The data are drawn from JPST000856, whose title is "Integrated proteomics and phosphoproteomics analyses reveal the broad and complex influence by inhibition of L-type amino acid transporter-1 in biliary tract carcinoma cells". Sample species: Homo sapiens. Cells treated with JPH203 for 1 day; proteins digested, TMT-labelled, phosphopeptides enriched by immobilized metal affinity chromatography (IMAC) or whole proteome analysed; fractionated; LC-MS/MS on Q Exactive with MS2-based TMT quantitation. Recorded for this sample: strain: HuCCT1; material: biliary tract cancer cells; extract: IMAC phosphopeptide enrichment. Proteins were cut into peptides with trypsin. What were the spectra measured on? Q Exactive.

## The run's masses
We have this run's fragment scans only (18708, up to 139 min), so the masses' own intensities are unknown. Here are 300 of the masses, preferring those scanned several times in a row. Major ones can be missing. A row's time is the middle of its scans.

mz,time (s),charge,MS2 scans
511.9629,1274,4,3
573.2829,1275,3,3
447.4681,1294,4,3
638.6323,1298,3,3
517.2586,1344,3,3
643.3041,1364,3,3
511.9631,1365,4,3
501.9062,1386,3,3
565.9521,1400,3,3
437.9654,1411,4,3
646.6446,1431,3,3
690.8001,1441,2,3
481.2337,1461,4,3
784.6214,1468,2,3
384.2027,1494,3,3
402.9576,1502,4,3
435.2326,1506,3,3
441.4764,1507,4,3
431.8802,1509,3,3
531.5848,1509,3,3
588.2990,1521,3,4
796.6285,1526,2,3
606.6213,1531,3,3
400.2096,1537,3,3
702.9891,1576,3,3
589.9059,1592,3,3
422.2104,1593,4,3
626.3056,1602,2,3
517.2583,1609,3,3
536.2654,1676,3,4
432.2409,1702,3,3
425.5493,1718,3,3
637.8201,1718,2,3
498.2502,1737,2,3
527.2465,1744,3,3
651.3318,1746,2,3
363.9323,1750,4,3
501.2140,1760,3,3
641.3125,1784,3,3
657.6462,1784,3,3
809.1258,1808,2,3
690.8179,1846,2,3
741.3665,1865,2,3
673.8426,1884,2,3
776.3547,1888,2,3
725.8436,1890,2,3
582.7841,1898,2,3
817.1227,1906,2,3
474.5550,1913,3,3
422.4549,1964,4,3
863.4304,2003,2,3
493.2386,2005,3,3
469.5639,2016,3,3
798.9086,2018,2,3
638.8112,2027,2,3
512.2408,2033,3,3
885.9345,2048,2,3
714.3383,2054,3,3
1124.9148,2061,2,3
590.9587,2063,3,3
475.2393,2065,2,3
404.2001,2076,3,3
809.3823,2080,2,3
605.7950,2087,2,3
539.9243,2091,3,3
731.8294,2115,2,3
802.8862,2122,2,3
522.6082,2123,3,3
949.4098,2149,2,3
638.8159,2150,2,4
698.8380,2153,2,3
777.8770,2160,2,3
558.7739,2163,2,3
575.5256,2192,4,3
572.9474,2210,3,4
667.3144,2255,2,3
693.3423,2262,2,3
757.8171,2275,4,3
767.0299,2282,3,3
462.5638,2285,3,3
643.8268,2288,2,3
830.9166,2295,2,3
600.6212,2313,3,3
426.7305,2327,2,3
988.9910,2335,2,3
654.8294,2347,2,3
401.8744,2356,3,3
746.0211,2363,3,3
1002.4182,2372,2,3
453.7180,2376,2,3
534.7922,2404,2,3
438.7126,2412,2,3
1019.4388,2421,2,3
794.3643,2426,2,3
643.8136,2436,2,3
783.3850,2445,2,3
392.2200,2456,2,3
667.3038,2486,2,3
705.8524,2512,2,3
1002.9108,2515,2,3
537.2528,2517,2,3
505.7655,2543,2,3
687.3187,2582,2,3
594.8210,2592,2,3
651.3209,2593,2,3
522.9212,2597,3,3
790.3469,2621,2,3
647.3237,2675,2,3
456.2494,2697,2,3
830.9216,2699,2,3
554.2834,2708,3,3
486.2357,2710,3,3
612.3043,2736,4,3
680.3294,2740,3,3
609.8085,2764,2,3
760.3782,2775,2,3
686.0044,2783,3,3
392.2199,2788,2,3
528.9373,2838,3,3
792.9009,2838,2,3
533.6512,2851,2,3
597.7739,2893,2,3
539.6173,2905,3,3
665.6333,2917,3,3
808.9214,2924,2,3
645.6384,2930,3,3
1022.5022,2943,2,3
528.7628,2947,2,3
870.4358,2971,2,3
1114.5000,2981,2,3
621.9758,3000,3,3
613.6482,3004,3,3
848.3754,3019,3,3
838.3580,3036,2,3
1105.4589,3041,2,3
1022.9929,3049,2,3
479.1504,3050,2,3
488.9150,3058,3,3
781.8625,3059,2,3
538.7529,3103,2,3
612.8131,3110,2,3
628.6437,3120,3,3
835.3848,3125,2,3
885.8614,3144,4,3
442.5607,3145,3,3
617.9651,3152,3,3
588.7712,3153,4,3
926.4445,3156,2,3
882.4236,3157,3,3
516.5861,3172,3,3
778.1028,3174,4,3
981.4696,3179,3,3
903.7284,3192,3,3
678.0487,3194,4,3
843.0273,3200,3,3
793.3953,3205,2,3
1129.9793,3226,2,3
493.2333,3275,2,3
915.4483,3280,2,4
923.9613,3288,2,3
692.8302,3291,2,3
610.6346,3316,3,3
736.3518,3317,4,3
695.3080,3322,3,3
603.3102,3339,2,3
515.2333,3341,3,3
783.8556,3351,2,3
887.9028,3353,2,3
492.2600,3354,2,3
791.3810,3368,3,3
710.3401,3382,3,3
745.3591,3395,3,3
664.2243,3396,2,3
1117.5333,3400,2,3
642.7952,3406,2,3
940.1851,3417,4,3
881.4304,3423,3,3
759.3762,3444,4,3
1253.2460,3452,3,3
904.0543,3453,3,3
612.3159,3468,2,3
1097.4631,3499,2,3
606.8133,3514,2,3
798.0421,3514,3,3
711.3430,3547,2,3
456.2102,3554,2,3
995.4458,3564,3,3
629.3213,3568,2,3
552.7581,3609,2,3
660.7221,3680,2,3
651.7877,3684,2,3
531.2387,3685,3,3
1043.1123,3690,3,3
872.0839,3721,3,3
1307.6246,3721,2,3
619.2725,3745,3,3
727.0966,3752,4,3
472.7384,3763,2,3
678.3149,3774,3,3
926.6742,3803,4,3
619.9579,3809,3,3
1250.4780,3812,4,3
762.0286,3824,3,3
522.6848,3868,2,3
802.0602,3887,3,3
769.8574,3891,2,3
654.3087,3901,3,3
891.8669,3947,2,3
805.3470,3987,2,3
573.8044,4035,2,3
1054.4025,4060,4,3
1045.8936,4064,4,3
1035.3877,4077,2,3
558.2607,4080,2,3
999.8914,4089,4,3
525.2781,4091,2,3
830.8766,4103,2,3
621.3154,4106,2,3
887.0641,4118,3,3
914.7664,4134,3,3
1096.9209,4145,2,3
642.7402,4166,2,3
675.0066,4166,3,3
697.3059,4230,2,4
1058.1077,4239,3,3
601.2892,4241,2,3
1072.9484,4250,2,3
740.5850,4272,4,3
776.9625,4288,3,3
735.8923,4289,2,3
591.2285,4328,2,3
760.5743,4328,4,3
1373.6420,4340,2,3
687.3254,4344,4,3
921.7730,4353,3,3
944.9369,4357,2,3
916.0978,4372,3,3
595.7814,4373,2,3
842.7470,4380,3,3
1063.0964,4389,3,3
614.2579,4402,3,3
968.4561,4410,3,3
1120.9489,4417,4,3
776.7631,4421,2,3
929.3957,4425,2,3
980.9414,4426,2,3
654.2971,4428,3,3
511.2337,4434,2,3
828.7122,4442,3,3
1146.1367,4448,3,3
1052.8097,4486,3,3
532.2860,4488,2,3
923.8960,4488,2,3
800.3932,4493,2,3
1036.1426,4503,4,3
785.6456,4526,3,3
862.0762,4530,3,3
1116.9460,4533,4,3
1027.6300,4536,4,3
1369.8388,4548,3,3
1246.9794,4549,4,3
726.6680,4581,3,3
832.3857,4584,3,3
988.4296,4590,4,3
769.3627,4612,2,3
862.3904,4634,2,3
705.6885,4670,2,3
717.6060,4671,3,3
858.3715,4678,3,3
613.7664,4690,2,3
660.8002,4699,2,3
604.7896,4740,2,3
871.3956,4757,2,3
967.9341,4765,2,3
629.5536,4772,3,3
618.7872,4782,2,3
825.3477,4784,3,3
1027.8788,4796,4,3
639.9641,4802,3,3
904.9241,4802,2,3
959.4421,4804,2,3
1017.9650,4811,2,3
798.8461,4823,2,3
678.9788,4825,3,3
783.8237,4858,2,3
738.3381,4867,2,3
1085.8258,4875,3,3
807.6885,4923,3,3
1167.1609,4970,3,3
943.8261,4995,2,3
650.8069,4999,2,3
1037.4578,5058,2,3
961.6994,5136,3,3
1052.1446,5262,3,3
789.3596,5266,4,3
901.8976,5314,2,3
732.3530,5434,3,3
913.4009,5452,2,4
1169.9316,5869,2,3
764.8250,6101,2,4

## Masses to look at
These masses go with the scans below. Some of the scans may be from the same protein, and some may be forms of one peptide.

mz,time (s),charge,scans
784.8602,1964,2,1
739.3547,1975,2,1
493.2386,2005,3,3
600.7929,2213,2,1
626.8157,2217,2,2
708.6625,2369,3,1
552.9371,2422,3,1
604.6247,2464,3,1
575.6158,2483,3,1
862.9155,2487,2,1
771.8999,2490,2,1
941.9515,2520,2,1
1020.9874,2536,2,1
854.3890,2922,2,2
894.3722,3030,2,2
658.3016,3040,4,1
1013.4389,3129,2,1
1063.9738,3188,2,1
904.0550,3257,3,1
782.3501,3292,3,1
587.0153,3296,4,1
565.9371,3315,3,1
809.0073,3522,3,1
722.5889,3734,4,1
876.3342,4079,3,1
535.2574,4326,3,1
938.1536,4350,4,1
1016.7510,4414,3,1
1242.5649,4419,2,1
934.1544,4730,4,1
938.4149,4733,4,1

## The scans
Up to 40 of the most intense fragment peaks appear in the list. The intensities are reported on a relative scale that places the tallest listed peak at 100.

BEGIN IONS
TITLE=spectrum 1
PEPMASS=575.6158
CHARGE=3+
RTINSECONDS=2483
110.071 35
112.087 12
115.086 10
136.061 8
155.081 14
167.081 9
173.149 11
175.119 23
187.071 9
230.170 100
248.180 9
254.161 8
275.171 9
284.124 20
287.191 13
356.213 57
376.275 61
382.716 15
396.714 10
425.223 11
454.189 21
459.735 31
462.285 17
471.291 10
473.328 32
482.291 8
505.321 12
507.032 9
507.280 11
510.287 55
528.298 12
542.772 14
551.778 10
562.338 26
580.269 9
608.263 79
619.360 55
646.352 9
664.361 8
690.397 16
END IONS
Interpreted peaks:
* 155.081 = internal-PG
* 187.071 = internal-GE
* 230.170 = tag ion
* 284.124 = internal-PGE
* 287.191 = b1
* 356.213 = b2-H3PO4
* 376.275 = y1
* 454.189 = b2
* 505.321 = y2
* 510.287 = b4-H3PO4
* 562.338 = y3
* 580.269 = a4
* 608.263 = b4
* 619.360 = y4
* 664.361 = b6-H3PO4
* 690.397 = y5
Best hit: (tmt)-GS(ph)PGPGEGSAGGEK(tmt), almost certain, 99%

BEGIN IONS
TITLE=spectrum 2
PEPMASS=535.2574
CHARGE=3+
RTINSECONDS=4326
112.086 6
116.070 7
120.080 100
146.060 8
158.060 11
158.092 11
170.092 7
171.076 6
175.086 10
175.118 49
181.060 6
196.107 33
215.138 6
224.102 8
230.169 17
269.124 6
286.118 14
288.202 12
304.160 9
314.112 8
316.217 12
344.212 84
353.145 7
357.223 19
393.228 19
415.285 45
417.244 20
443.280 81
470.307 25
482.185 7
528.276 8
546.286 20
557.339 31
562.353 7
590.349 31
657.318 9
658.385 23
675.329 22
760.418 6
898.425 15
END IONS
Interpreted peaks:
* 112.086 = imm. R-NH3
* 120.080 = imm. F
* 158.092 = y1-NH3
* 175.118 = y1
* 230.169 = tag ion
* 304.160 = y2
* 316.217 = a1
* 344.212 = b1
* 415.285 = a2
* 417.244 = y3
* 443.280 = b2
* 528.276 = y4-H2O
* 546.286 = y4
* 562.353 = a3
* 590.349 = b3
* 657.318 = y5-H2O
* 675.329 = y5
* 760.418 = b5-H3PO4
Best hit: (tmt)-NVFTS(ph)AEELER, more likely than not, 65%; (tmt)-NVFT(ph)SAEELER, less likely, 35%
The peaks do not settle the modification site.

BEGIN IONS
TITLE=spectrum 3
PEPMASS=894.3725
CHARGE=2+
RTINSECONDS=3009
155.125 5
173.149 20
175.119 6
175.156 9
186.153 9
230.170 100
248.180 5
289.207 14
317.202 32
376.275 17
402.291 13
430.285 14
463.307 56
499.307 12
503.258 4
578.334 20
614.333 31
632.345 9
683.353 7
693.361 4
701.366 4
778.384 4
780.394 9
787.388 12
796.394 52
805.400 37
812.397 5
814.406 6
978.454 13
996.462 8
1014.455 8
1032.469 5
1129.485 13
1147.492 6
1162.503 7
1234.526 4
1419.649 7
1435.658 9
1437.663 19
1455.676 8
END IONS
Interpreted peaks:
* 230.170 = tag ion
* 289.207 = a1
* 317.202 = b1
* 376.275 = y1
* 402.291 = a2
* 430.285 = b2
* 463.307 = y2
* 499.307 = b3-H3PO4
* 578.334 = y3
* 614.333 = b4-H3PO4
* 693.361 = y4
* 701.366 = b5-H3PO4
* 978.454 = y7-H3PO4
Best hit: (tmt)-SLS(ph)DSES(ph)DDSK(tmt), about even, 45%; (tmt)-SLS(ph)DS(ph)ESDDSK(tmt), about even, 40%; (tmt)-SLSDS(ph)ES(ph)DDSK(tmt), less likely, 10%
The peaks do not settle the modification site.

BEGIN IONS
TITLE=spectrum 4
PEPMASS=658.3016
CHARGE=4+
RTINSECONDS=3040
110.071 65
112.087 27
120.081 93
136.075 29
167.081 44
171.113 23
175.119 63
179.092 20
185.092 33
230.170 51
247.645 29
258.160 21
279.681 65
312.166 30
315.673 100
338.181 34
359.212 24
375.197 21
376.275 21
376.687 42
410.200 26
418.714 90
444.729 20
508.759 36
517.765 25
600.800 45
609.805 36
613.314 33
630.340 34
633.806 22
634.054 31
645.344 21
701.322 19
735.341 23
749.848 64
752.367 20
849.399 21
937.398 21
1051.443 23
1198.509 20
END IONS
Interpreted peaks:
* 110.071 = imm. H
* 112.087 = imm. R-NH3
* 120.081 = imm. F
* 136.075 = imm. Y
* 167.081 = internal-PS-H2O
* 175.119 = y1
* 185.092 = internal-PS
* 230.170 = tag ion
* 247.645 = y3++
* 258.160 = b2++
* 312.166 = y4++
* 315.673 = b3++
* 338.181 = y2
* 359.212 = b1
* 375.197 = b4-H2O++
* 376.687 = y5++
* 418.714 = b5-H3PO4++
* 517.765 = b7-H3PO4++
* 609.805 = b9-H3PO4++
* 613.314 = b3-NH3
* 630.340 = b3
* 633.806 = p-H3PO4++++
* 634.054 = p-H3PO4++++ M+1
* 701.322 = y11++
* 735.341 = y5-NH3
* 749.848 = y12++
* 752.367 = y5
* 937.398 = y7-NH3
* 1051.443 = y8-NH3
* 1198.509 = y9-NH3
Best hit: (tmt)-ERDHS(ph)PTPSVFNSDEERYR, highly likely, 90%; (tmt)-ERDHSPT(ph)PSVFNSDEERYR, less likely, 10%
The peaks do not settle the modification site.

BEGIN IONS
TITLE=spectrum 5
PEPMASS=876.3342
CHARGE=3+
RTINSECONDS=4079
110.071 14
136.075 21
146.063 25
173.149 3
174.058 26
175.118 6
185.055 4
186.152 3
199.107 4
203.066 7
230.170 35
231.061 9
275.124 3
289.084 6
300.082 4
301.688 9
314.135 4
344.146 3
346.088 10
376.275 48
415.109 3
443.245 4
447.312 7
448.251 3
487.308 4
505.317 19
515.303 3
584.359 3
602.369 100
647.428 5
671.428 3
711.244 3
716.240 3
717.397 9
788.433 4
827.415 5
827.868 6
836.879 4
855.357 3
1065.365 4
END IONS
Interpreted peaks:
* 110.071 = imm. H
* 136.075 = imm. Y
* 146.063 = a1
* 174.058 = b1
* 185.055 = internal-DS-H2O
* 203.066 = internal-DS
* 230.170 = tag ion
* 231.061 = internal-DD
* 275.124 = internal-HH
* 289.084 = b2
* 301.688 = y3++
* 346.088 = internal-DDD
* 376.275 = y1
* 487.308 = y2-H2O
* 505.317 = y2
* 584.359 = y3-H2O
* 602.369 = y3
* 717.397 = y4
* 788.433 = y5
Best hit: (ac)-MDDDSYS(ph)HHS(ph)GLEYADPEK(tmt), less likely, 20%; (ac)-MDDDSYSHHS(ph)GLEY(ph)ADPEK(tmt), less likely, 10%; (ac)-MDDDS(ph)YSHHS(ph)GLEYADPEK(tmt), less likely, 10%; (ac)-MDDDSY(ph)SHHS(ph)GLEYADPEK(tmt), less likely, 10%
The peaks do not settle the modification site.

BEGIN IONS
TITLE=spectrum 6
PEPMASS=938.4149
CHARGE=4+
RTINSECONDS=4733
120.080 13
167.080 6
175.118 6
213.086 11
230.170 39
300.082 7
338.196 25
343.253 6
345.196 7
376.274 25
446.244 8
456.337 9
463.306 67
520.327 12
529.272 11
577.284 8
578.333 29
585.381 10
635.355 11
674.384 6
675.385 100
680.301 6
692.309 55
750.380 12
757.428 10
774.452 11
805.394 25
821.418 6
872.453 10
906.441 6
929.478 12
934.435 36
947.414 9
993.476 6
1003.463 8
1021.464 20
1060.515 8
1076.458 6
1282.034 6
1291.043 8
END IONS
Interpreted peaks:
* 230.170 = tag ion
* 345.196 = b1
* 376.274 = y1
* 446.244 = b2
* 463.306 = y2
* 577.284 = b3
* 578.333 = y3
* 692.309 = b4
* 805.394 = b5
* 906.441 = a6
* 934.435 = b6
* 1003.463 = b7-H3PO4
Best hit: (tmt)-DTMDLES(ph)S(ph)SSEEEK(tmt)EDDDDALVP(ox)DSK(tmt) picked at isotope +1, less likely, 30%; (tmt)-DTM(ox)DLES(ph)S(ph)SSEEEK(tmt)EDDDDALVPDSK(tmt) picked at isotope +1, less likely, 10%; (tmt)-DTM(ox)DLES(ph)SS(ph)SEEEK(tmt)EDDDDALVPDSK(tmt) picked at isotope +1, less likely, 10%; (tmt)-DTM(ox)DLES(ph)SSS(ph)EEEK(tmt)EDDDDALVPDSK(tmt) picked at isotope +1, less likely, 10%
The peaks do not settle the modification site.

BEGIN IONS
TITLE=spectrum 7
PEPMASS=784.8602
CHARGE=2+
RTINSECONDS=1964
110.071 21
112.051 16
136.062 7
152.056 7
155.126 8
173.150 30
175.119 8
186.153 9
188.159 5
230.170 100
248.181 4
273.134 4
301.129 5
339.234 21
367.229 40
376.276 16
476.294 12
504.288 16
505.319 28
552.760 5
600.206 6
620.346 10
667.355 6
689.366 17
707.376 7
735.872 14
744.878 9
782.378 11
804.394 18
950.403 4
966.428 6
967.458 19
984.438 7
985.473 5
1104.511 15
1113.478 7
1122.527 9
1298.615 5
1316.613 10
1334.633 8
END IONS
Interpreted peaks:
* 110.071 = imm. H
* 230.170 = tag ion
* 273.134 = internal-HY-CO
* 301.129 = internal-HY
* 339.234 = a1
* 367.229 = b1
* 376.276 = y1
* 476.294 = a2
* 504.288 = b2
* 505.319 = y2
* 552.760 = y7-H3PO4++
* 620.346 = y3
* 667.355 = b3
* 689.366 = y4-H3PO4
* 735.872 = p-H3PO4++
* 782.378 = b4
* 804.394 = y5-H3PO4
* 966.428 = b6-H3PO4
* 967.458 = y6-H3PO4
* 1104.511 = y7-H3PO4
Best hit: (tmt)-HHYDS(ph)DEK(tmt), almost certain, 99%

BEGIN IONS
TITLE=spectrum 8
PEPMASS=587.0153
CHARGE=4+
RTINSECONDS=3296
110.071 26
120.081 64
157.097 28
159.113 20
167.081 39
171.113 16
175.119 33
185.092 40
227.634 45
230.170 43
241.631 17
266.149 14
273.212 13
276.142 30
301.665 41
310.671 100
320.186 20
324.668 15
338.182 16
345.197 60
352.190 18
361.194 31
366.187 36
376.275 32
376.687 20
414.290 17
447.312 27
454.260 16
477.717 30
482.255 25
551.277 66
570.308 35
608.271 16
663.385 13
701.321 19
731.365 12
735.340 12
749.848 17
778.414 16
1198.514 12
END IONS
Against scan 4, the neutral mass is about 285.15 Da lighter. The peaks in common include scan 4's y1, y2, y5++, y11++ and y12++. Moved by the same mass: that scan's b3 to 345.197 (b1 here).
Interpreted peaks:
* 110.071 = imm. H
* 120.081 = imm. F
* 157.097 = internal-PS-CO
* 167.081 = internal-PS-H2O
* 175.119 = y1
* 185.092 = internal-PS
* 230.170 = tag ion
* 241.631 = b2++
* 276.142 = b3-H3PO4++
* 324.668 = b4-H3PO4++
* 338.182 = y2
* 345.197 = b1
* 376.687 = y5++
* 454.260 = a2
* 477.717 = y7++
* 482.255 = b2
* 551.277 = b3-H3PO4
* 608.271 = y9++
* 701.321 = y11++
* 735.340 = y5-NH3
* 749.848 = y12++
* 1198.514 = y9-NH3
Best hit: (tmt)-DHS(ph)PTPSVFNSDEERYR, almost certain, 98%

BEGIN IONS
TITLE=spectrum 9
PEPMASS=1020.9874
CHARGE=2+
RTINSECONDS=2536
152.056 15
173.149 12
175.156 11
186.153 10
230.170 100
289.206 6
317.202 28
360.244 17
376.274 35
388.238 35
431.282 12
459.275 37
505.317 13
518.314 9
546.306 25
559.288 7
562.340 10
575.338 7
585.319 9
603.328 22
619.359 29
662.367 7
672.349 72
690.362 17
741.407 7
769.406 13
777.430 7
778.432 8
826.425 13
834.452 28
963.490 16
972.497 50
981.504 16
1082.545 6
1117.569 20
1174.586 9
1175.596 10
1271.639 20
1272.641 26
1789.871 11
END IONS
Relative to scan 1, this peptide measures about 316.13 Da heavier. Shared peaks include scan 1's y1, y2, y3 and y4. Shifted by that mass: scan 1's b1 to 603.328 (b5 here).
Interpreted peaks:
* 230.170 = tag ion
* 289.206 = a1
* 317.202 = b1
* 360.244 = a2
* 376.274 = y1
* 388.238 = b2
* 431.282 = a3
* 459.275 = b3
* 505.317 = y2
* 518.314 = a4
* 546.306 = b4
* 559.288 = y10++
* 562.340 = y3
* 575.338 = a5
* 585.319 = b5-H2O
* 603.328 = b5
* 619.359 = y4
* 672.349 = b6-H3PO4
* 769.406 = b7-H3PO4
* 777.430 = y6
* 826.425 = b8-H3PO4
* 834.452 = y7
* 963.490 = y8
* 1117.569 = y10
* 1174.586 = y11
* 1175.596 = y11 M+1
* 1271.639 = y12
* 1272.641 = y12 M+1
Best hit: (tmt)-SAASGS(ph)PGPGEGSAGGEK(tmt), almost certain, 99%

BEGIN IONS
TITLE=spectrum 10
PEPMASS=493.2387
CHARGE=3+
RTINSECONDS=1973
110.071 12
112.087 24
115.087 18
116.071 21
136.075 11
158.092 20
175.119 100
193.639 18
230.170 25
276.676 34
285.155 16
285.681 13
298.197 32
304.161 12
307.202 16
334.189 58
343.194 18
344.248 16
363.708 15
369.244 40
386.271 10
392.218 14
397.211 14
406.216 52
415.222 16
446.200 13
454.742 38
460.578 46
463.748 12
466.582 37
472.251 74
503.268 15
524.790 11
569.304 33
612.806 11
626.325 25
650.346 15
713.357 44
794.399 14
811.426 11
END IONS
Interpreted peaks:
* 112.087 = imm. R-NH3
* 158.092 = y1-NH3
* 175.119 = y1
* 193.639 = b1++
* 230.170 = tag ion
* 276.676 = b3-H3PO4++
* 285.155 = y5++
* 304.161 = y2
* 334.189 = b4-H3PO4++
* 386.271 = b1
* 406.216 = b6-H3PO4++
* 446.200 = b6-H2O++
* 454.742 = b7-H3PO4++
* 460.578 = p-H3PO4+++
* 472.251 = y4
* 503.268 = b8-H3PO4++
* 569.304 = y5
* 626.325 = y6
* 713.357 = y7
* 811.426 = b6-H3PO4
Best hit: (tmt)-RPS(ph)DSGPPAER, almost certain, 99%

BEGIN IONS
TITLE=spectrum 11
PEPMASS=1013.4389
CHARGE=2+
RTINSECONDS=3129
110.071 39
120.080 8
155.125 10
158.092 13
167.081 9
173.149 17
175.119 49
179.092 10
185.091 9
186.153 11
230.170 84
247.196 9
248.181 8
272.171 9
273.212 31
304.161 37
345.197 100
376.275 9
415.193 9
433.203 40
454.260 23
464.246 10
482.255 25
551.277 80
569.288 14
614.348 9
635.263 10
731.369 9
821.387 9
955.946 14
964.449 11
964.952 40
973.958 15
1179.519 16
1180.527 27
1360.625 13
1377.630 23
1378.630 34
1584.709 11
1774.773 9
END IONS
Against scan 8, this peptide measures about 319.17 Da lighter. The peaks in common include that scan's b1, b2 and y1.
Interpreted peaks:
* 110.071 = imm. H
* 120.080 = imm. F
* 158.092 = y1-NH3
* 167.081 = internal-PS-H2O
* 175.119 = y1
* 185.091 = internal-PS
* 230.170 = tag ion
* 304.161 = y2
* 345.197 = b1
* 415.193 = y3-H2O
* 433.203 = y3
* 454.260 = a2
* 464.246 = b2-H2O
* 482.255 = b2
* 551.277 = b3-H3PO4
* 635.263 = y5
* 964.449 = p-H3PO4++
* 1179.519 = y10
* 1377.630 = y12
* 1378.630 = y12 M+1
Best hit: (tmt)-DHS(ph)PTPSVFNSDEER, highly likely, 85%; (tmt)-DHSPT(ph)PSVFNSDEER, less likely, 10%
The peaks do not settle the modification site.

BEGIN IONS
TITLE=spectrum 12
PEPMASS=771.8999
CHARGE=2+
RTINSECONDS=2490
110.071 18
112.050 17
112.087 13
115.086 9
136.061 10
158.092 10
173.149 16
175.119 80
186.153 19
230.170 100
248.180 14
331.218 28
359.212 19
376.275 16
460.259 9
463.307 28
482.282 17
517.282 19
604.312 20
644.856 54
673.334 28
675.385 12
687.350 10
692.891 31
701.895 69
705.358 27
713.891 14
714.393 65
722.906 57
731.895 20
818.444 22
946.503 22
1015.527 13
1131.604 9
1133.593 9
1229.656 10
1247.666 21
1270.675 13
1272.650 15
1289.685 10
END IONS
Interpreted peaks:
* 112.087 = imm. R-NH3
* 158.092 = y1-NH3
* 175.119 = y1
* 230.170 = tag ion
* 331.218 = y2
* 359.212 = b1
* 517.282 = b3
* 604.312 = b4
* 687.350 = b5-H2O
* 705.358 = b5
* 722.906 = p-H3PO4++
* 818.444 = b6
* 946.503 = b7
* 1015.527 = b8-H3PO4
Best hit: (tmt)-EGTSTLQS(ph)VRR, highly likely, 90%

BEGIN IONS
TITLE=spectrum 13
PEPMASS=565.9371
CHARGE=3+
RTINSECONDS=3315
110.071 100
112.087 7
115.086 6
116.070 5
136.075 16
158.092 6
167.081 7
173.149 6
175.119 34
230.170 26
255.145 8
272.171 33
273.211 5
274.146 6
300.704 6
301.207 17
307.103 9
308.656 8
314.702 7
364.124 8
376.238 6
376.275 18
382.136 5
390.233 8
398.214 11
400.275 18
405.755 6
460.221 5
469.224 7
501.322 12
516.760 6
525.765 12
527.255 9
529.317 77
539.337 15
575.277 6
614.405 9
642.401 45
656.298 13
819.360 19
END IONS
Interpreted peaks:
* 110.071 = imm. H
* 112.087 = imm. R-NH3
* 136.075 = imm. Y
* 158.092 = y1-NH3
* 175.119 = y1
* 230.170 = tag ion
* 255.145 = y2-NH3
* 272.171 = y2
* 273.211 = a1
* 301.207 = b1
* 390.233 = b5++
* 398.214 = y4-H3PO4
* 400.275 = b2
* 501.322 = a3
* 527.255 = y5-H3PO4
* 529.317 = b3
* 614.405 = a4
* 642.401 = b4
* 656.298 = y6-H3PO4
* 819.360 = y7-H3PO4
Best hit: (tmt)-AVELHYEEGS(ph)PR, almost certain, 99%

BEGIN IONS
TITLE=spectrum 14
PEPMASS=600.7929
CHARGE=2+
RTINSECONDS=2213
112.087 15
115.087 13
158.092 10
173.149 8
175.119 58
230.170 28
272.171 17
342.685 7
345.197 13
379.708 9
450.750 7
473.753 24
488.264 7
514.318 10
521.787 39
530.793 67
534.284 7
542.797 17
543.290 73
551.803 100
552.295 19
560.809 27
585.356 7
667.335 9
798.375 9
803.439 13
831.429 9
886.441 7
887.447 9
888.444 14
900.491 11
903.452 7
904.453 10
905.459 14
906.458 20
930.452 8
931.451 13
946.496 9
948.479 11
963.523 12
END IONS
Interpreted peaks:
* 112.087 = imm. R-NH3
* 158.092 = y1-NH3
* 175.119 = y1
* 230.170 = tag ion
* 342.685 = b4-H3PO4++
* 345.197 = b1
* 379.708 = y6-H3PO4++
* 488.264 = y4-H3PO4
* 551.803 = p-H3PO4++
Best hit: (tmt)-DRNS(ph)MLR, almost certain, 99%

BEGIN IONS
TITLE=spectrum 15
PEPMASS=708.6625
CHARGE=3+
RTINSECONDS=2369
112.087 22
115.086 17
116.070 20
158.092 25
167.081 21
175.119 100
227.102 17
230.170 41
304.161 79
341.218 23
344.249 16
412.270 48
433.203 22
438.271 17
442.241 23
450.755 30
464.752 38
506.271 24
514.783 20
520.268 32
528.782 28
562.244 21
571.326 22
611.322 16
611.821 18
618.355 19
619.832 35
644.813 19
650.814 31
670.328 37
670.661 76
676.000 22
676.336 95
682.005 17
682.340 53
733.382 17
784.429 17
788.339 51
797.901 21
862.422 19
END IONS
Interpreted peaks:
* 112.087 = imm. R-NH3
* 158.092 = y1-NH3
* 175.119 = y1
* 230.170 = tag ion
* 304.161 = y2
* 433.203 = y3
* 464.752 = b5++
* 520.268 = b6-NH3++
* 528.782 = b6++
* 562.244 = y4
* 619.832 = b8-H3PO4++
* 676.000 = p-H3PO4+++
* 788.339 = y6
Best hit: (tmt)-RRPC(cam)EQIS(ph)PEEEER, almost certain, 99%

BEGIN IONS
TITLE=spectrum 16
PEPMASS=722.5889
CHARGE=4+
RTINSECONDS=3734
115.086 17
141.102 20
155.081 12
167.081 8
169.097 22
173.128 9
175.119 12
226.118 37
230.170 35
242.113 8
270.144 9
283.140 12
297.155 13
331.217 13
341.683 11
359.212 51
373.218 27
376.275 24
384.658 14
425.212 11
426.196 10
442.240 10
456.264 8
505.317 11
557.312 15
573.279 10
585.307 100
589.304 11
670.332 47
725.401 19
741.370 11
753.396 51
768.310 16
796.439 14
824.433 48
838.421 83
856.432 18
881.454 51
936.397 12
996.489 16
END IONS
Interpreted peaks:
* 141.102 = internal-PA-CO
* 155.081 = internal-GP
* 169.097 = internal-PA
* 175.119 = y1
* 226.118 = internal-PQ
* 230.170 = tag ion
* 283.140 = internal-GPQ
* 297.155 = internal-PQA
* 331.217 = a1
* 359.212 = b1
* 373.218 = y3
* 384.658 = y6++
* 426.196 = internal-PQAE
* 442.240 = y4-H3PO4
* 456.264 = b2
* 557.312 = a3
* 573.279 = y5-H3PO4
* 585.307 = b3
* 670.332 = y6-H3PO4
* 725.401 = a5
* 741.370 = y7-H3PO4
* 753.396 = b5
* 768.310 = y6
* 796.439 = a6
* 824.433 = b6
* 838.421 = y8-H3PO4
* 881.454 = b7
* 936.397 = y8
* 996.489 = y10-H3PO4
Best hit: (tmt)-EPEPAAGPQAEESATVSAPAPMS(ph)PTR, almost certain, 99%

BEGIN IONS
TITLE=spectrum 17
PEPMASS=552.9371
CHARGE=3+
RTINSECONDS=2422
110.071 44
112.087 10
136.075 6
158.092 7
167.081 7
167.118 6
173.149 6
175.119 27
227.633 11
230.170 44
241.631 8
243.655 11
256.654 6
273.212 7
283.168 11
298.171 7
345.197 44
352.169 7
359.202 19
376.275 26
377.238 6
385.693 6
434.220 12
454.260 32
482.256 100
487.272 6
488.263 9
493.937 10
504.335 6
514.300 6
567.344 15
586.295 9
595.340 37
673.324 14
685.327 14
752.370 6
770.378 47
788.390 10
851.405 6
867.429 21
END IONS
Interpreted peaks:
* 110.071 = imm. H
* 112.087 = imm. R-NH3
* 158.092 = y1-NH3
* 175.119 = y1
* 230.170 = tag ion
* 241.631 = b2++
* 298.171 = b3++
* 345.197 = b1
* 359.202 = y3
* 385.693 = y8-H3PO4++
* 434.220 = y9-H3PO4++
* 454.260 = a2
* 482.256 = b2
* 487.272 = b7++
* 567.344 = a3
* 586.295 = y6-H3PO4
* 595.340 = b3
* 673.324 = y7-H3PO4
* 770.378 = y8-H3PO4
* 867.429 = y9-H3PO4
Best hit: (tmt)-DHLPPPSSAS(ph)PSR, highly likely, 85%; (tmt)-DHLPPPSS(ph)ASPSR, less likely, 15%
The peaks do not settle the modification site.

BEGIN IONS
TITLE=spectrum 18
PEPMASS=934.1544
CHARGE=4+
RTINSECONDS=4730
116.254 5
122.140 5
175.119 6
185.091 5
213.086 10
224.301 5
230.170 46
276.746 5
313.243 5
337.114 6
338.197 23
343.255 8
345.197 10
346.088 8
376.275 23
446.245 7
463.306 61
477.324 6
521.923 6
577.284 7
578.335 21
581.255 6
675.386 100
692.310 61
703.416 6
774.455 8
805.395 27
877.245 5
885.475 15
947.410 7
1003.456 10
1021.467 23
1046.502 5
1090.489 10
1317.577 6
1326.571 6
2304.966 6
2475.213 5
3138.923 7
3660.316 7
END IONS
Interpreted peaks:
* 185.091 = internal-PD-CO
* 213.086 = internal-PD
* 230.170 = tag ion
* 338.197 = y4++
* 345.197 = b1
* 346.088 = internal-DDD
* 376.275 = y1
* 446.245 = b2
* 463.306 = y2
* 577.284 = b3
* 578.335 = y3
* 675.386 = y4
* 692.310 = b4
* 774.455 = y5
* 805.395 = b5
* 1003.456 = b7-H2O
* 1021.467 = b7
* 1090.489 = b8-H2O
Best hit: (tmt)-DTMDLESSS(ph)S(ph)EEEK(tmt)EDDDDALVPDSK(tmt), less likely, 30%; (tmt)-DTMDLESS(ph)SS(ph)EEEK(tmt)EDDDDALVPDSK(tmt), less likely, 30%; (tmt)-DTMDLESS(ph)S(ph)SEEEK(tmt)EDDDDALVPDSK(tmt), less likely, 25%
The peaks do not settle the modification site.

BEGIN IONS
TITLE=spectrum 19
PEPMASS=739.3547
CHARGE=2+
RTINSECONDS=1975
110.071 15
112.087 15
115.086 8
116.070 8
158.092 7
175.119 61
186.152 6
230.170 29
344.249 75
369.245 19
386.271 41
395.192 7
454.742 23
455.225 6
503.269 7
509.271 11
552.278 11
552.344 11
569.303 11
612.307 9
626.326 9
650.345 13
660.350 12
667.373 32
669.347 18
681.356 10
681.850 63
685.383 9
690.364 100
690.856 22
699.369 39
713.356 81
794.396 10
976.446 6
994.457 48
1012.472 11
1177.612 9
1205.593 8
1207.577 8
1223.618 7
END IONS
The same neutral mass as scan 10, in a different charge state and at about the same time. Recurring here: scan 10's b1, y1, y5, y6 and y7.
Interpreted peaks:
* 112.087 = imm. R-NH3
* 158.092 = y1-NH3
* 175.119 = y1
* 230.170 = tag ion
* 386.271 = b1
* 395.192 = internal-PPAE
* 454.742 = b7-H3PO4++
* 455.225 = y4-NH3
* 503.269 = b8-H3PO4++
* 552.278 = y5-NH3
* 552.344 = b3-H3PO4
* 569.303 = y5
* 626.326 = y6
* 667.373 = b4-H3PO4
* 690.364 = p-H3PO4++
* 713.356 = y7
* 994.457 = y10-H3PO4
Best hit: (tmt)-RPS(ph)DSGPPAER, almost certain, 98%

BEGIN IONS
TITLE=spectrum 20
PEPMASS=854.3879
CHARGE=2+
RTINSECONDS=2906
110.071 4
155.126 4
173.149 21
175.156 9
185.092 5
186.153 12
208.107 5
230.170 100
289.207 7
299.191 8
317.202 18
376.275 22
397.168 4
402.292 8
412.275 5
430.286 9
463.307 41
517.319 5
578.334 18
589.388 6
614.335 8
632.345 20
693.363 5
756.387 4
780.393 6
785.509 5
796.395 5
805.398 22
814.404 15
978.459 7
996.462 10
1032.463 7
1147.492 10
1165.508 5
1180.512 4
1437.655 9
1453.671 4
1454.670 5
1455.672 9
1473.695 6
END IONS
Interpreted peaks:
* 230.170 = tag ion
* 289.207 = a1
* 317.202 = b1
* 376.275 = y1
* 402.292 = a2
* 412.275 = b2-H2O
* 430.286 = b2
* 463.307 = y2
* 517.319 = b3
* 578.334 = y3
* 614.335 = b4-H2O
* 632.345 = b4
* 693.363 = y4
* 780.393 = y5
* 805.398 = p-H3PO4++
* 978.459 = y7-H3PO4
* 1032.463 = b8-H3PO4
* 1147.492 = b9-H3PO4
* 1180.512 = y9-H3PO4
Best hit: (tmt)-SLSDS(ph)ESDDSK(tmt), highly likely, 95%

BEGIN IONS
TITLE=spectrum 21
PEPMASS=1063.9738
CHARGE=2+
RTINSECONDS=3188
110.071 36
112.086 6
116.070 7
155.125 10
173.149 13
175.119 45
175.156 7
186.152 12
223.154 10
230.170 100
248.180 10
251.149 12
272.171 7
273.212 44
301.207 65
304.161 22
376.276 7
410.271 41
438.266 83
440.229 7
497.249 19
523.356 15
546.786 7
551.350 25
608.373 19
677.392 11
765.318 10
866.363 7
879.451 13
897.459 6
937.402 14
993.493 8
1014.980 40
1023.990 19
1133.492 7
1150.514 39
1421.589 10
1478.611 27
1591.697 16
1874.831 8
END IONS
Interpreted peaks:
* 110.071 = imm. H
* 112.086 = imm. R-NH3
* 175.119 = y1
* 223.154 = internal-HL-CO
* 230.170 = tag ion
* 251.149 = internal-HL
* 273.212 = a1
* 301.207 = b1
* 304.161 = y2
* 410.271 = a2
* 438.266 = b2
* 497.249 = b8-H3PO4++
* 523.356 = a3
* 546.786 = b9-H3PO4++
* 551.350 = b3
* 608.373 = b4
* 677.392 = b5-H2O
* 765.318 = y6
* 866.363 = y7
* 879.451 = b7-H3PO4
* 937.402 = y8
* 993.493 = b8-H3PO4
* 1014.980 = p-H3PO4++
* 1133.492 = y10-NH3
* 1150.514 = y10
* 1421.589 = y13-H3PO4
* 1478.611 = y14-H3PO4
* 1591.697 = y15-H3PO4
Best hit: (tmt)-AHLGSS(ph)DNVATMSNEER, about even, 50%; (tmt)-AHLGS(ph)SDNVATMSNEER, about even, 45%
The peaks do not settle the modification site.

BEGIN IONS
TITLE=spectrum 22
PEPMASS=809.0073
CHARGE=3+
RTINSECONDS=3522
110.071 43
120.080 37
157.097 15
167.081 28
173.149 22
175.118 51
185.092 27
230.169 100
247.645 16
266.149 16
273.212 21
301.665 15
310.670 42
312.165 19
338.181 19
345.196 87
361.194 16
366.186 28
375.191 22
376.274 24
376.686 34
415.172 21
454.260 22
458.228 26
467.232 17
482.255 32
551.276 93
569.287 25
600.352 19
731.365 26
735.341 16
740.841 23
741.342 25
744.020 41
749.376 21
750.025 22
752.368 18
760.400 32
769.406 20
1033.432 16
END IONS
Relative to scan 8, this peptide measures about 79.97 Da heavier. The peaks in common include that scan's b1, b2, y1, y2 and y5++.
Interpreted peaks:
* 110.071 = imm. H
* 120.080 = imm. F
* 157.097 = internal-SP-CO
* 167.081 = internal-SP-H2O
* 175.118 = y1
* 185.092 = internal-SP
* 230.169 = tag ion
* 247.645 = y3++
* 312.165 = y4++
* 338.181 = y2
* 345.196 = b1
* 375.191 = b5-H3PO4++
* 376.686 = y5++
* 415.172 = b5-H2O++
* 454.260 = a2
* 467.232 = b7-H3PO4++
* 482.255 = b2
* 551.276 = b3-H2O
* 569.287 = b3
* 735.341 = y5-NH3
* 740.841 = y12-H3PO4++
* 741.342 = y12-H3PO4++ M+1
* 749.376 = b5-H3PO4
* 752.368 = y5
Best hit: (tmt)-DHSPT(ph)PSVFNS(ph)DEERYR, about even, 50%; (tmt)-DHSPT(ph)PS(ph)VFNSDEERYR, about even, 40%
The peaks do not settle the modification site.

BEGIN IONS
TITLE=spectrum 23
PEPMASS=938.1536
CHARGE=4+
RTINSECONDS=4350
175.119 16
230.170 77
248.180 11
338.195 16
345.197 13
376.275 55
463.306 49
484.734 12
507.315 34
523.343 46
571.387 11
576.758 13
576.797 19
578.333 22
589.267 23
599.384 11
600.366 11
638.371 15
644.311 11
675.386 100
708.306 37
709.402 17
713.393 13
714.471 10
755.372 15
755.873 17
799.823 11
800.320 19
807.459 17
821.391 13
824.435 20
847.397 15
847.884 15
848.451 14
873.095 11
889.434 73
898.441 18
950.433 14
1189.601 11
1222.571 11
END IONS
Interpreted peaks:
* 230.170 = tag ion
* 338.195 = y4++
* 345.197 = b1
* 376.275 = y1
* 463.306 = y2
* 578.333 = y3
* 644.311 = b4-CH4SO
* 675.386 = y4
* 708.306 = b4
* 821.391 = b5
* 950.433 = b6
Best hit: (tmt)-DTM(ox)DLES(ph)S(ph)SSEEEK(tmt)EDDDDALVPDSK(tmt), less likely, 15%; (tmt)-DTM(ox)DLES(ph)SS(ph)SEEEK(tmt)EDDDDALVPDSK(tmt), less likely, 15%; (tmt)-DTM(ox)DLES(ph)SSS(ph)EEEK(tmt)EDDDDALVPDSK(tmt), less likely, 15%; (tmt)-DTM(ox)DLESS(ph)SS(ph)EEEK(tmt)EDDDDALVPDSK(tmt), less likely, 15%
The peaks do not settle the modification site.

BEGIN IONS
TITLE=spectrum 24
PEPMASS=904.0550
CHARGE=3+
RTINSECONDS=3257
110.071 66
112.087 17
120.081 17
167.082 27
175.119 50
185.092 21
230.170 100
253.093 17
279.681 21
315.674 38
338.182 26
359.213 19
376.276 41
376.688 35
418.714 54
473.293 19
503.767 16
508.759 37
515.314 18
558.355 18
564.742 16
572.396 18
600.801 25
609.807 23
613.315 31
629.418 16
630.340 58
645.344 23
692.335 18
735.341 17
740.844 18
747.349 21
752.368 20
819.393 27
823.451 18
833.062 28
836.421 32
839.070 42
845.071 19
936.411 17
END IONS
Interpreted peaks:
* 110.071 = imm. H
* 112.087 = imm. R-NH3
* 120.081 = imm. F
* 167.082 = internal-PS-H2O
* 175.119 = y1
* 185.092 = internal-PS
* 230.170 = tag ion
* 253.093 = internal-DH
* 315.674 = b3++
* 338.182 = y2
* 359.213 = b1
* 376.688 = y5++
* 418.714 = b5-H3PO4++
* 515.314 = b2
* 609.807 = b9-H3PO4++
* 613.315 = b3-NH3
* 630.340 = b3
* 735.341 = y5-NH3
* 740.844 = y12-H3PO4++
* 752.368 = y5
* 836.421 = b5-H3PO4
* 936.411 = y7-H3PO4
Best hit: (tmt)-ERDHS(ph)PTPSVFNS(ph)DEERYR, about even, 45%; (tmt)-ERDHS(ph)PTPS(ph)VFNSDEERYR, less likely, 35%; (tmt)-ERDHS(ph)PT(ph)PSVFNSDEERYR, less likely, 20%
The peaks do not settle the modification site.

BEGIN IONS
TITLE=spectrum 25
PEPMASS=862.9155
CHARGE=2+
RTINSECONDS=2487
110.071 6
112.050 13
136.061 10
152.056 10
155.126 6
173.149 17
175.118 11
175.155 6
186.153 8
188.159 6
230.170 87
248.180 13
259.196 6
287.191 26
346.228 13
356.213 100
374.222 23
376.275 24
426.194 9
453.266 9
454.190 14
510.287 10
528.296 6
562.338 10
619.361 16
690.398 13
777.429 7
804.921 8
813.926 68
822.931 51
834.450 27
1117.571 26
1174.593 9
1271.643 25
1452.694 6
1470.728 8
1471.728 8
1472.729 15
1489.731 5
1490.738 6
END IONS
The same neutral mass as scan 1, in a different charge state and at about the same time. Recurring here: that scan's b1, b2, y1, y3, y4 and y5.
Interpreted peaks:
* 230.170 = tag ion
* 259.196 = a1
* 287.191 = b1
* 356.213 = b2-H3PO4
* 376.275 = y1
* 426.194 = a2
* 453.266 = b3-H3PO4
* 454.190 = b2
* 510.287 = b4-H3PO4
* 562.338 = y3
* 619.361 = y4
* 690.398 = y5
* 777.429 = y6
* 813.926 = p-H3PO4++
* 834.450 = y7
* 1117.571 = y10
* 1174.593 = y11
* 1271.643 = y12
Best hit: (tmt)-GS(ph)PGPGEGSAGGEK(tmt), almost certain, 99%

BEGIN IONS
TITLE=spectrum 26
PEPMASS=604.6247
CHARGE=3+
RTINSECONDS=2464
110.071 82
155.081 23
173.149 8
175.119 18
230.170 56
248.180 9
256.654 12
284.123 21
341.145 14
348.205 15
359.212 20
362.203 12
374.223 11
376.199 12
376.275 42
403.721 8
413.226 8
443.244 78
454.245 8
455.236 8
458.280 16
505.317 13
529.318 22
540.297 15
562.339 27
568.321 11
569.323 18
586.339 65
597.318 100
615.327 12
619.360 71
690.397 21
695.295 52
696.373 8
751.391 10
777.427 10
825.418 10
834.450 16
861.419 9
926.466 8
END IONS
Compared with scan 1, this peptide measures about 87.03 Da heavier. Shared peaks include scan 1's y1, y2, y3, y4 and y5. Moved by the same mass: that scan's b1 to 374.223 (b2 here), b4 to 695.295 (b5 here).
Interpreted peaks:
* 155.081 = internal-PG
* 230.170 = tag ion
* 284.123 = internal-PGE
* 341.145 = internal-GPGE
* 374.223 = b2
* 376.275 = y1
* 443.244 = b3-H3PO4
* 505.317 = y2
* 540.297 = b4-H3PO4
* 562.339 = y3
* 597.318 = b5-H3PO4
* 619.360 = y4
* 690.397 = y5
* 695.295 = b5
* 751.391 = b7-H3PO4
* 777.427 = y6
* 834.450 = y7
Best hit: (tmt)-SGS(ph)PGPGEGSAGGEK(tmt), almost certain, 98%

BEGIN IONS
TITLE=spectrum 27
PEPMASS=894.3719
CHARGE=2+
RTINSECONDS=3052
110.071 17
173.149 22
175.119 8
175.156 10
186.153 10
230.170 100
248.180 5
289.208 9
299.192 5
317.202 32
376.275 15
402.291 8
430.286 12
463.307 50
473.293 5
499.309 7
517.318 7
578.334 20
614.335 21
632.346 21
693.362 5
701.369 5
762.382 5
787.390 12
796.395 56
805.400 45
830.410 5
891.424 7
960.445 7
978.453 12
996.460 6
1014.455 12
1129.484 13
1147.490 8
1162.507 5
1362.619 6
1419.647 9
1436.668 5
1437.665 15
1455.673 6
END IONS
Compared with scan 20, the neutral mass is about 79.97 Da heavier. Recurring here: that scan's b1, b2, b3, b4, y1, y2, y3 and y4.
Interpreted peaks:
* 230.170 = tag ion
* 289.208 = a1
* 317.202 = b1
* 376.275 = y1
* 402.291 = a2
* 430.286 = b2
* 463.307 = y2
* 499.309 = b3-H2O
* 517.318 = b3
* 578.334 = y3
* 614.335 = b4-H2O
* 632.346 = b4
* 693.362 = y4
* 701.369 = b5-H3PO4
* 762.382 = y5-H3PO4
* 830.410 = b6-H3PO4
* 891.424 = y6-H3PO4
Best hit: (tmt)-SLSDS(ph)ES(ph)DDSK(tmt), highly likely, 95%

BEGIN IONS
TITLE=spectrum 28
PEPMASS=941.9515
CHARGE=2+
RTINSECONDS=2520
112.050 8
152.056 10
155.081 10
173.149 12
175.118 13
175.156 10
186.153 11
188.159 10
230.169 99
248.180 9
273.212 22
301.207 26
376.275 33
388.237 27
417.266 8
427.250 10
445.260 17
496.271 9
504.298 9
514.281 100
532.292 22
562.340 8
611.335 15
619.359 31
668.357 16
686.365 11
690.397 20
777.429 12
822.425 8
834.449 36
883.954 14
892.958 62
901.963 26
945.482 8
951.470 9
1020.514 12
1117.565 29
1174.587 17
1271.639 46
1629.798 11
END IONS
Against scan 26, the neutral mass is about 71.04 Da heavier. Shared peaks include that scan's y1, y3, y4, y5, y6 and y7. Moved by the same mass: that scan's b2 to 445.260 (b3 here).
Interpreted peaks:
* 155.081 = internal-PG
* 230.169 = tag ion
* 273.212 = a1
* 301.207 = b1
* 376.275 = y1
* 388.237 = b2
* 417.266 = a3
* 427.250 = b3-H2O
* 445.260 = b3
* 514.281 = b4-H3PO4
* 562.340 = y3
* 611.335 = b5-H3PO4
* 619.359 = y4
* 668.357 = b6-H3PO4
* 690.397 = y5
* 777.429 = y6
* 822.425 = b8-H3PO4
* 834.449 = y7
* 892.958 = p-H3PO4++
* 945.482 = y8-H2O
* 951.470 = b9-H3PO4
* 1020.514 = y9
* 1117.565 = y10
* 1174.587 = y11
* 1271.639 = y12
Best hit: (tmt)-ASGS(ph)PGPGEGSAGGEK(tmt), almost certain, 99%

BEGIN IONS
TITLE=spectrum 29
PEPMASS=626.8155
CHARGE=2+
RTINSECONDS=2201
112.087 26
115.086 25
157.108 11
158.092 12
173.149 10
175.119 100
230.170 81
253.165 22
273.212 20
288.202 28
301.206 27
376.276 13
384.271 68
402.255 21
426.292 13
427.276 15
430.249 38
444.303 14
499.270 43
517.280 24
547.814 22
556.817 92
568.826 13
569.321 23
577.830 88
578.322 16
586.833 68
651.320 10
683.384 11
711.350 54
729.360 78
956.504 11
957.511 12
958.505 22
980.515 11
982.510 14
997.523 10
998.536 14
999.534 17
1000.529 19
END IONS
Interpreted peaks:
* 112.087 = imm. R-NH3
* 157.108 = y1-H2O
* 158.092 = y1-NH3
* 175.119 = y1
* 230.170 = tag ion
* 273.212 = a1
* 301.206 = b1
* 402.255 = a2
* 426.292 = y3-H2O
* 427.276 = y3-NH3
* 430.249 = b2
* 444.303 = y3
* 499.270 = b3-H3PO4
* 577.830 = p-H3PO4++
* 711.350 = b5-H3PO4
Best hit: (tmt)-AES(ph)PDLRR, almost certain, 98%

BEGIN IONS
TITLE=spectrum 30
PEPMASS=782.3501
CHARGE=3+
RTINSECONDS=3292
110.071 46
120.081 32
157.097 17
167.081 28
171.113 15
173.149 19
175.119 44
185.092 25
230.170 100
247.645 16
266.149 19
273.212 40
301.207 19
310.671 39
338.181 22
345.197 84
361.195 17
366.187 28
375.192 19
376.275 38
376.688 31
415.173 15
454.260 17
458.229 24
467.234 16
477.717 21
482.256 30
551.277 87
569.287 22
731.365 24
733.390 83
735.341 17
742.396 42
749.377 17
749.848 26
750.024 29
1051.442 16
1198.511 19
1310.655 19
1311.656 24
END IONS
Same neutral mass as scan 8, at another charge and at about the same time. A modification may sit on another residue here, which would move the fragments between the two sites. Recurring here: that scan's b1, b2, y1, y2, y5++, y7++ and y12++.
Interpreted peaks:
* 110.071 = imm. H
* 120.081 = imm. F
* 157.097 = internal-SP-CO
* 167.081 = internal-SP-H2O
* 175.119 = y1
* 185.092 = internal-SP
* 230.170 = tag ion
* 247.645 = y3++
* 338.181 = y2
* 345.197 = b1
* 375.192 = b5-H3PO4++
* 376.688 = y5++
* 415.173 = b5-H2O++
* 454.260 = a2
* 467.234 = b7-H3PO4++
* 477.717 = y7++
* 482.256 = b2
* 551.277 = b3-H2O
* 569.287 = b3
* 735.341 = y5-NH3
* 749.377 = b5-H3PO4
* 749.848 = y12++
* 1051.442 = y8-NH3
* 1198.511 = y9-NH3
Best hit: (tmt)-DHSPT(ph)PSVFNSDEERYR, highly likely, 90%; (tmt)-DHS(ph)PTPSVFNSDEERYR, less likely, 5%
The peaks do not settle the modification site.

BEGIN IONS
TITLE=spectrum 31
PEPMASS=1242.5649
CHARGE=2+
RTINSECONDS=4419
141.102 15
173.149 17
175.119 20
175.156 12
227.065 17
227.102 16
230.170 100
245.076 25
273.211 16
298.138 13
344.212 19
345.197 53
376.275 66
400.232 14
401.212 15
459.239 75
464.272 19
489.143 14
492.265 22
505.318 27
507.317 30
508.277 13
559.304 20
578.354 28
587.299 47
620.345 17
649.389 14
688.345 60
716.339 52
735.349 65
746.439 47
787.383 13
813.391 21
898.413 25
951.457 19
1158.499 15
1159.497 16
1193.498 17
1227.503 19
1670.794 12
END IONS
Interpreted peaks:
* 230.170 = tag ion
* 298.138 = internal-PEA
* 344.212 = b1
* 376.275 = y1
* 459.239 = b2
* 505.318 = y2
* 508.277 = internal-PPEAL
* 559.304 = a3
* 587.299 = b3
* 620.345 = y3
* 688.345 = a4
* 716.339 = b4
* 787.383 = y12-H3PO4++
* 813.391 = b5
* 951.457 = y6-H3PO4
* 1670.794 = y13-H3PO4
Best hit: (tmt)-NDQEPPPEALDFS(ph)DDEK(tmt), almost certain, 99%

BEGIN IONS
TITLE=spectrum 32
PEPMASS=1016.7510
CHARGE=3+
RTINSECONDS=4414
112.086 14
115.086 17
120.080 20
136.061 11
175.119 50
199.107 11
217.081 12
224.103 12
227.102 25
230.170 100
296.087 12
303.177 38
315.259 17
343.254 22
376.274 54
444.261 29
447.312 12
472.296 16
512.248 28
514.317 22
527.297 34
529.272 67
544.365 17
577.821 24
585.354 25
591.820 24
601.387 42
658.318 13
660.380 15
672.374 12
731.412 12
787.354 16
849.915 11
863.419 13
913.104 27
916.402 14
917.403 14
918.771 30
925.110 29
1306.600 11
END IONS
Interpreted peaks:
* 112.086 = imm. R-NH3
* 120.080 = imm. F
* 175.119 = y1
* 199.107 = internal-EP-CO
* 217.081 = internal-ES
* 227.102 = internal-EP
* 230.170 = tag ion
* 303.177 = y2
* 315.259 = a1
* 343.254 = b1
* 444.261 = b6++
* 472.296 = b2
* 512.248 = y4-NH3
* 527.297 = b8-H3PO4++
* 529.272 = y4
* 591.820 = b9-H3PO4++
* 658.318 = y5
* 660.380 = b4
* 731.412 = b5
* 787.354 = y6
* 916.402 = y7
* 917.403 = y7 M+1
Best hit: (tmt)-LESTARPS(ph)ES(ph)S(ph)EEFLEEEPEQR, highly likely, 95%

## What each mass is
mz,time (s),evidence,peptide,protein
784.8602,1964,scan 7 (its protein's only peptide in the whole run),(tmt)-HHYDS(ph)DEK(tmt),DDX50 (rests on one peptide)
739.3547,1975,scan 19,(tmt)-RPS(ph)DSGPPAER,RTKN
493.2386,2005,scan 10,(tmt)-RPS(ph)DSGPPAER,RTKN
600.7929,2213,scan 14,(tmt)-DRNS(ph)MLR,SLC12A6
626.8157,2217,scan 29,(tmt)-AES(ph)PDLRR,FIP1L1
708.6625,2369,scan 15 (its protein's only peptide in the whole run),(tmt)-RRPC(cam)EQIS(ph)PEEEER,FOSL1 (rests on one peptide)
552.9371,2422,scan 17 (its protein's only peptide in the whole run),(tmt)-DHLPPPSSAS(ph)PSR (site uncertain),UVSSA (rests on one peptide)
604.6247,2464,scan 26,(tmt)-SGS(ph)PGPGEGSAGGEK(tmt),TRIM28
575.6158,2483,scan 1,(tmt)-GS(ph)PGPGEGSAGGEK(tmt),TRIM28
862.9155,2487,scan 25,(tmt)-GS(ph)PGPGEGSAGGEK(tmt),TRIM28
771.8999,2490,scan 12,(tmt)-EGTSTLQS(ph)VRR,SNX11
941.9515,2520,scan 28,(tmt)-ASGS(ph)PGPGEGSAGGEK(tmt),TRIM28
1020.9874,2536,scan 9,(tmt)-SAASGS(ph)PGPGEGSAGGEK(tmt),TRIM28
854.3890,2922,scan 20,(tmt)-SLSDS(ph)ESDDSK(tmt),CBX3
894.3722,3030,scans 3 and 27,(tmt)-SLSDS(ph)ES(ph)DDSK(tmt),CBX3
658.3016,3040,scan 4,(tmt)-ERDHS(ph)PTPSVFNSDEERYR (site uncertain),FIP1L1
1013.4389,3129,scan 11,(tmt)-DHS(ph)PTPSVFNSDEER (site uncertain),FIP1L1
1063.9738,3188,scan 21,(tmt)-AHLGSS(ph)DNVATMSNEER (site uncertain),FAM169A
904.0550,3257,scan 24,(tmt)-ERDHS(ph)PTPSVFNS(ph)DEERYR (site uncertain),FIP1L1
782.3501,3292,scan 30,(tmt)-DHSPT(ph)PSVFNSDEERYR (site uncertain),FIP1L1
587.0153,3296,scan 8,(tmt)-DHS(ph)PTPSVFNSDEERYR,FIP1L1
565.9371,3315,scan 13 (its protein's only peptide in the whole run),(tmt)-AVELHYEEGS(ph)PR,C2CD2L (rests on one peptide)
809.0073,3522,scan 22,(tmt)-DHSPT(ph)PSVFNS(ph)DEERYR (site uncertain),FIP1L1
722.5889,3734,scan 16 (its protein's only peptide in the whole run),(tmt)-EPEPAAGPQAEESATVSAPAPMS(ph)PTR,SCNM1 (rests on one peptide)
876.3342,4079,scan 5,(ac)-MDDDSYS(ph)HHS(ph)GLEYADPEK(tmt) (only a guess),"CAV2, if the peptide is right"
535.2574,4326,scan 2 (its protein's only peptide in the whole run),(tmt)-NVFTS(ph)AEELER (site uncertain),EVA1A (or a close relative) (rests on one peptide)
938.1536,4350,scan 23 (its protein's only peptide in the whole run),(tmt)-DTM(ox)DLES(ph)S(ph)SSEEEK(tmt)EDDDDALVPDSK(tmt) (only a guess),"MIA3, if the peptide is right (rests on one peptide)"
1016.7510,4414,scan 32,(tmt)-LESTARPS(ph)ES(ph)S(ph)EEFLEEEPEQR,FAM169A
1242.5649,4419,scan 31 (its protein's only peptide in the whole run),(tmt)-NDQEPPPEALDFS(ph)DDEK(tmt),NAF1 (rests on one peptide)
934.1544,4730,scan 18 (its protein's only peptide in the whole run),(tmt)-DTMDLESSS(ph)S(ph)EEEK(tmt)EDDDDALVPDSK(tmt) (site uncertain),MIA3 (rests on one peptide)
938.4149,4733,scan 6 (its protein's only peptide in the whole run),(tmt)-DTMDLES(ph)S(ph)SSEEEK(tmt)EDDDDALVP(ox)DSK(tmt) picked at isotope +1 (only a guess),"MIA3, if the peptide is right (rests on one peptide)"

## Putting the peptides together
- Scans 1, 9, 25, 26 and 28: 4 peptides of Transcription intermediary factor 1-beta (TRIM28, Q13263). These scans cover residues 14-31 of its 835 residues.
- Scans 4, 8, 11, 22, 24, 29 and 30: 4 peptides of Pre-mRNA 3'-end-processing factor FIP1 (FIP1L1, Q6UN15). These scans cover residues 302-309 and 488-506 of its 594 residues.
- Scans 21 and 32: 2 peptides of Soluble lamin-associated protein of 75 kDa (FAM169A, Q9Y6X4). These scans cover residues 369-390 and 522-538 of its 670 residues.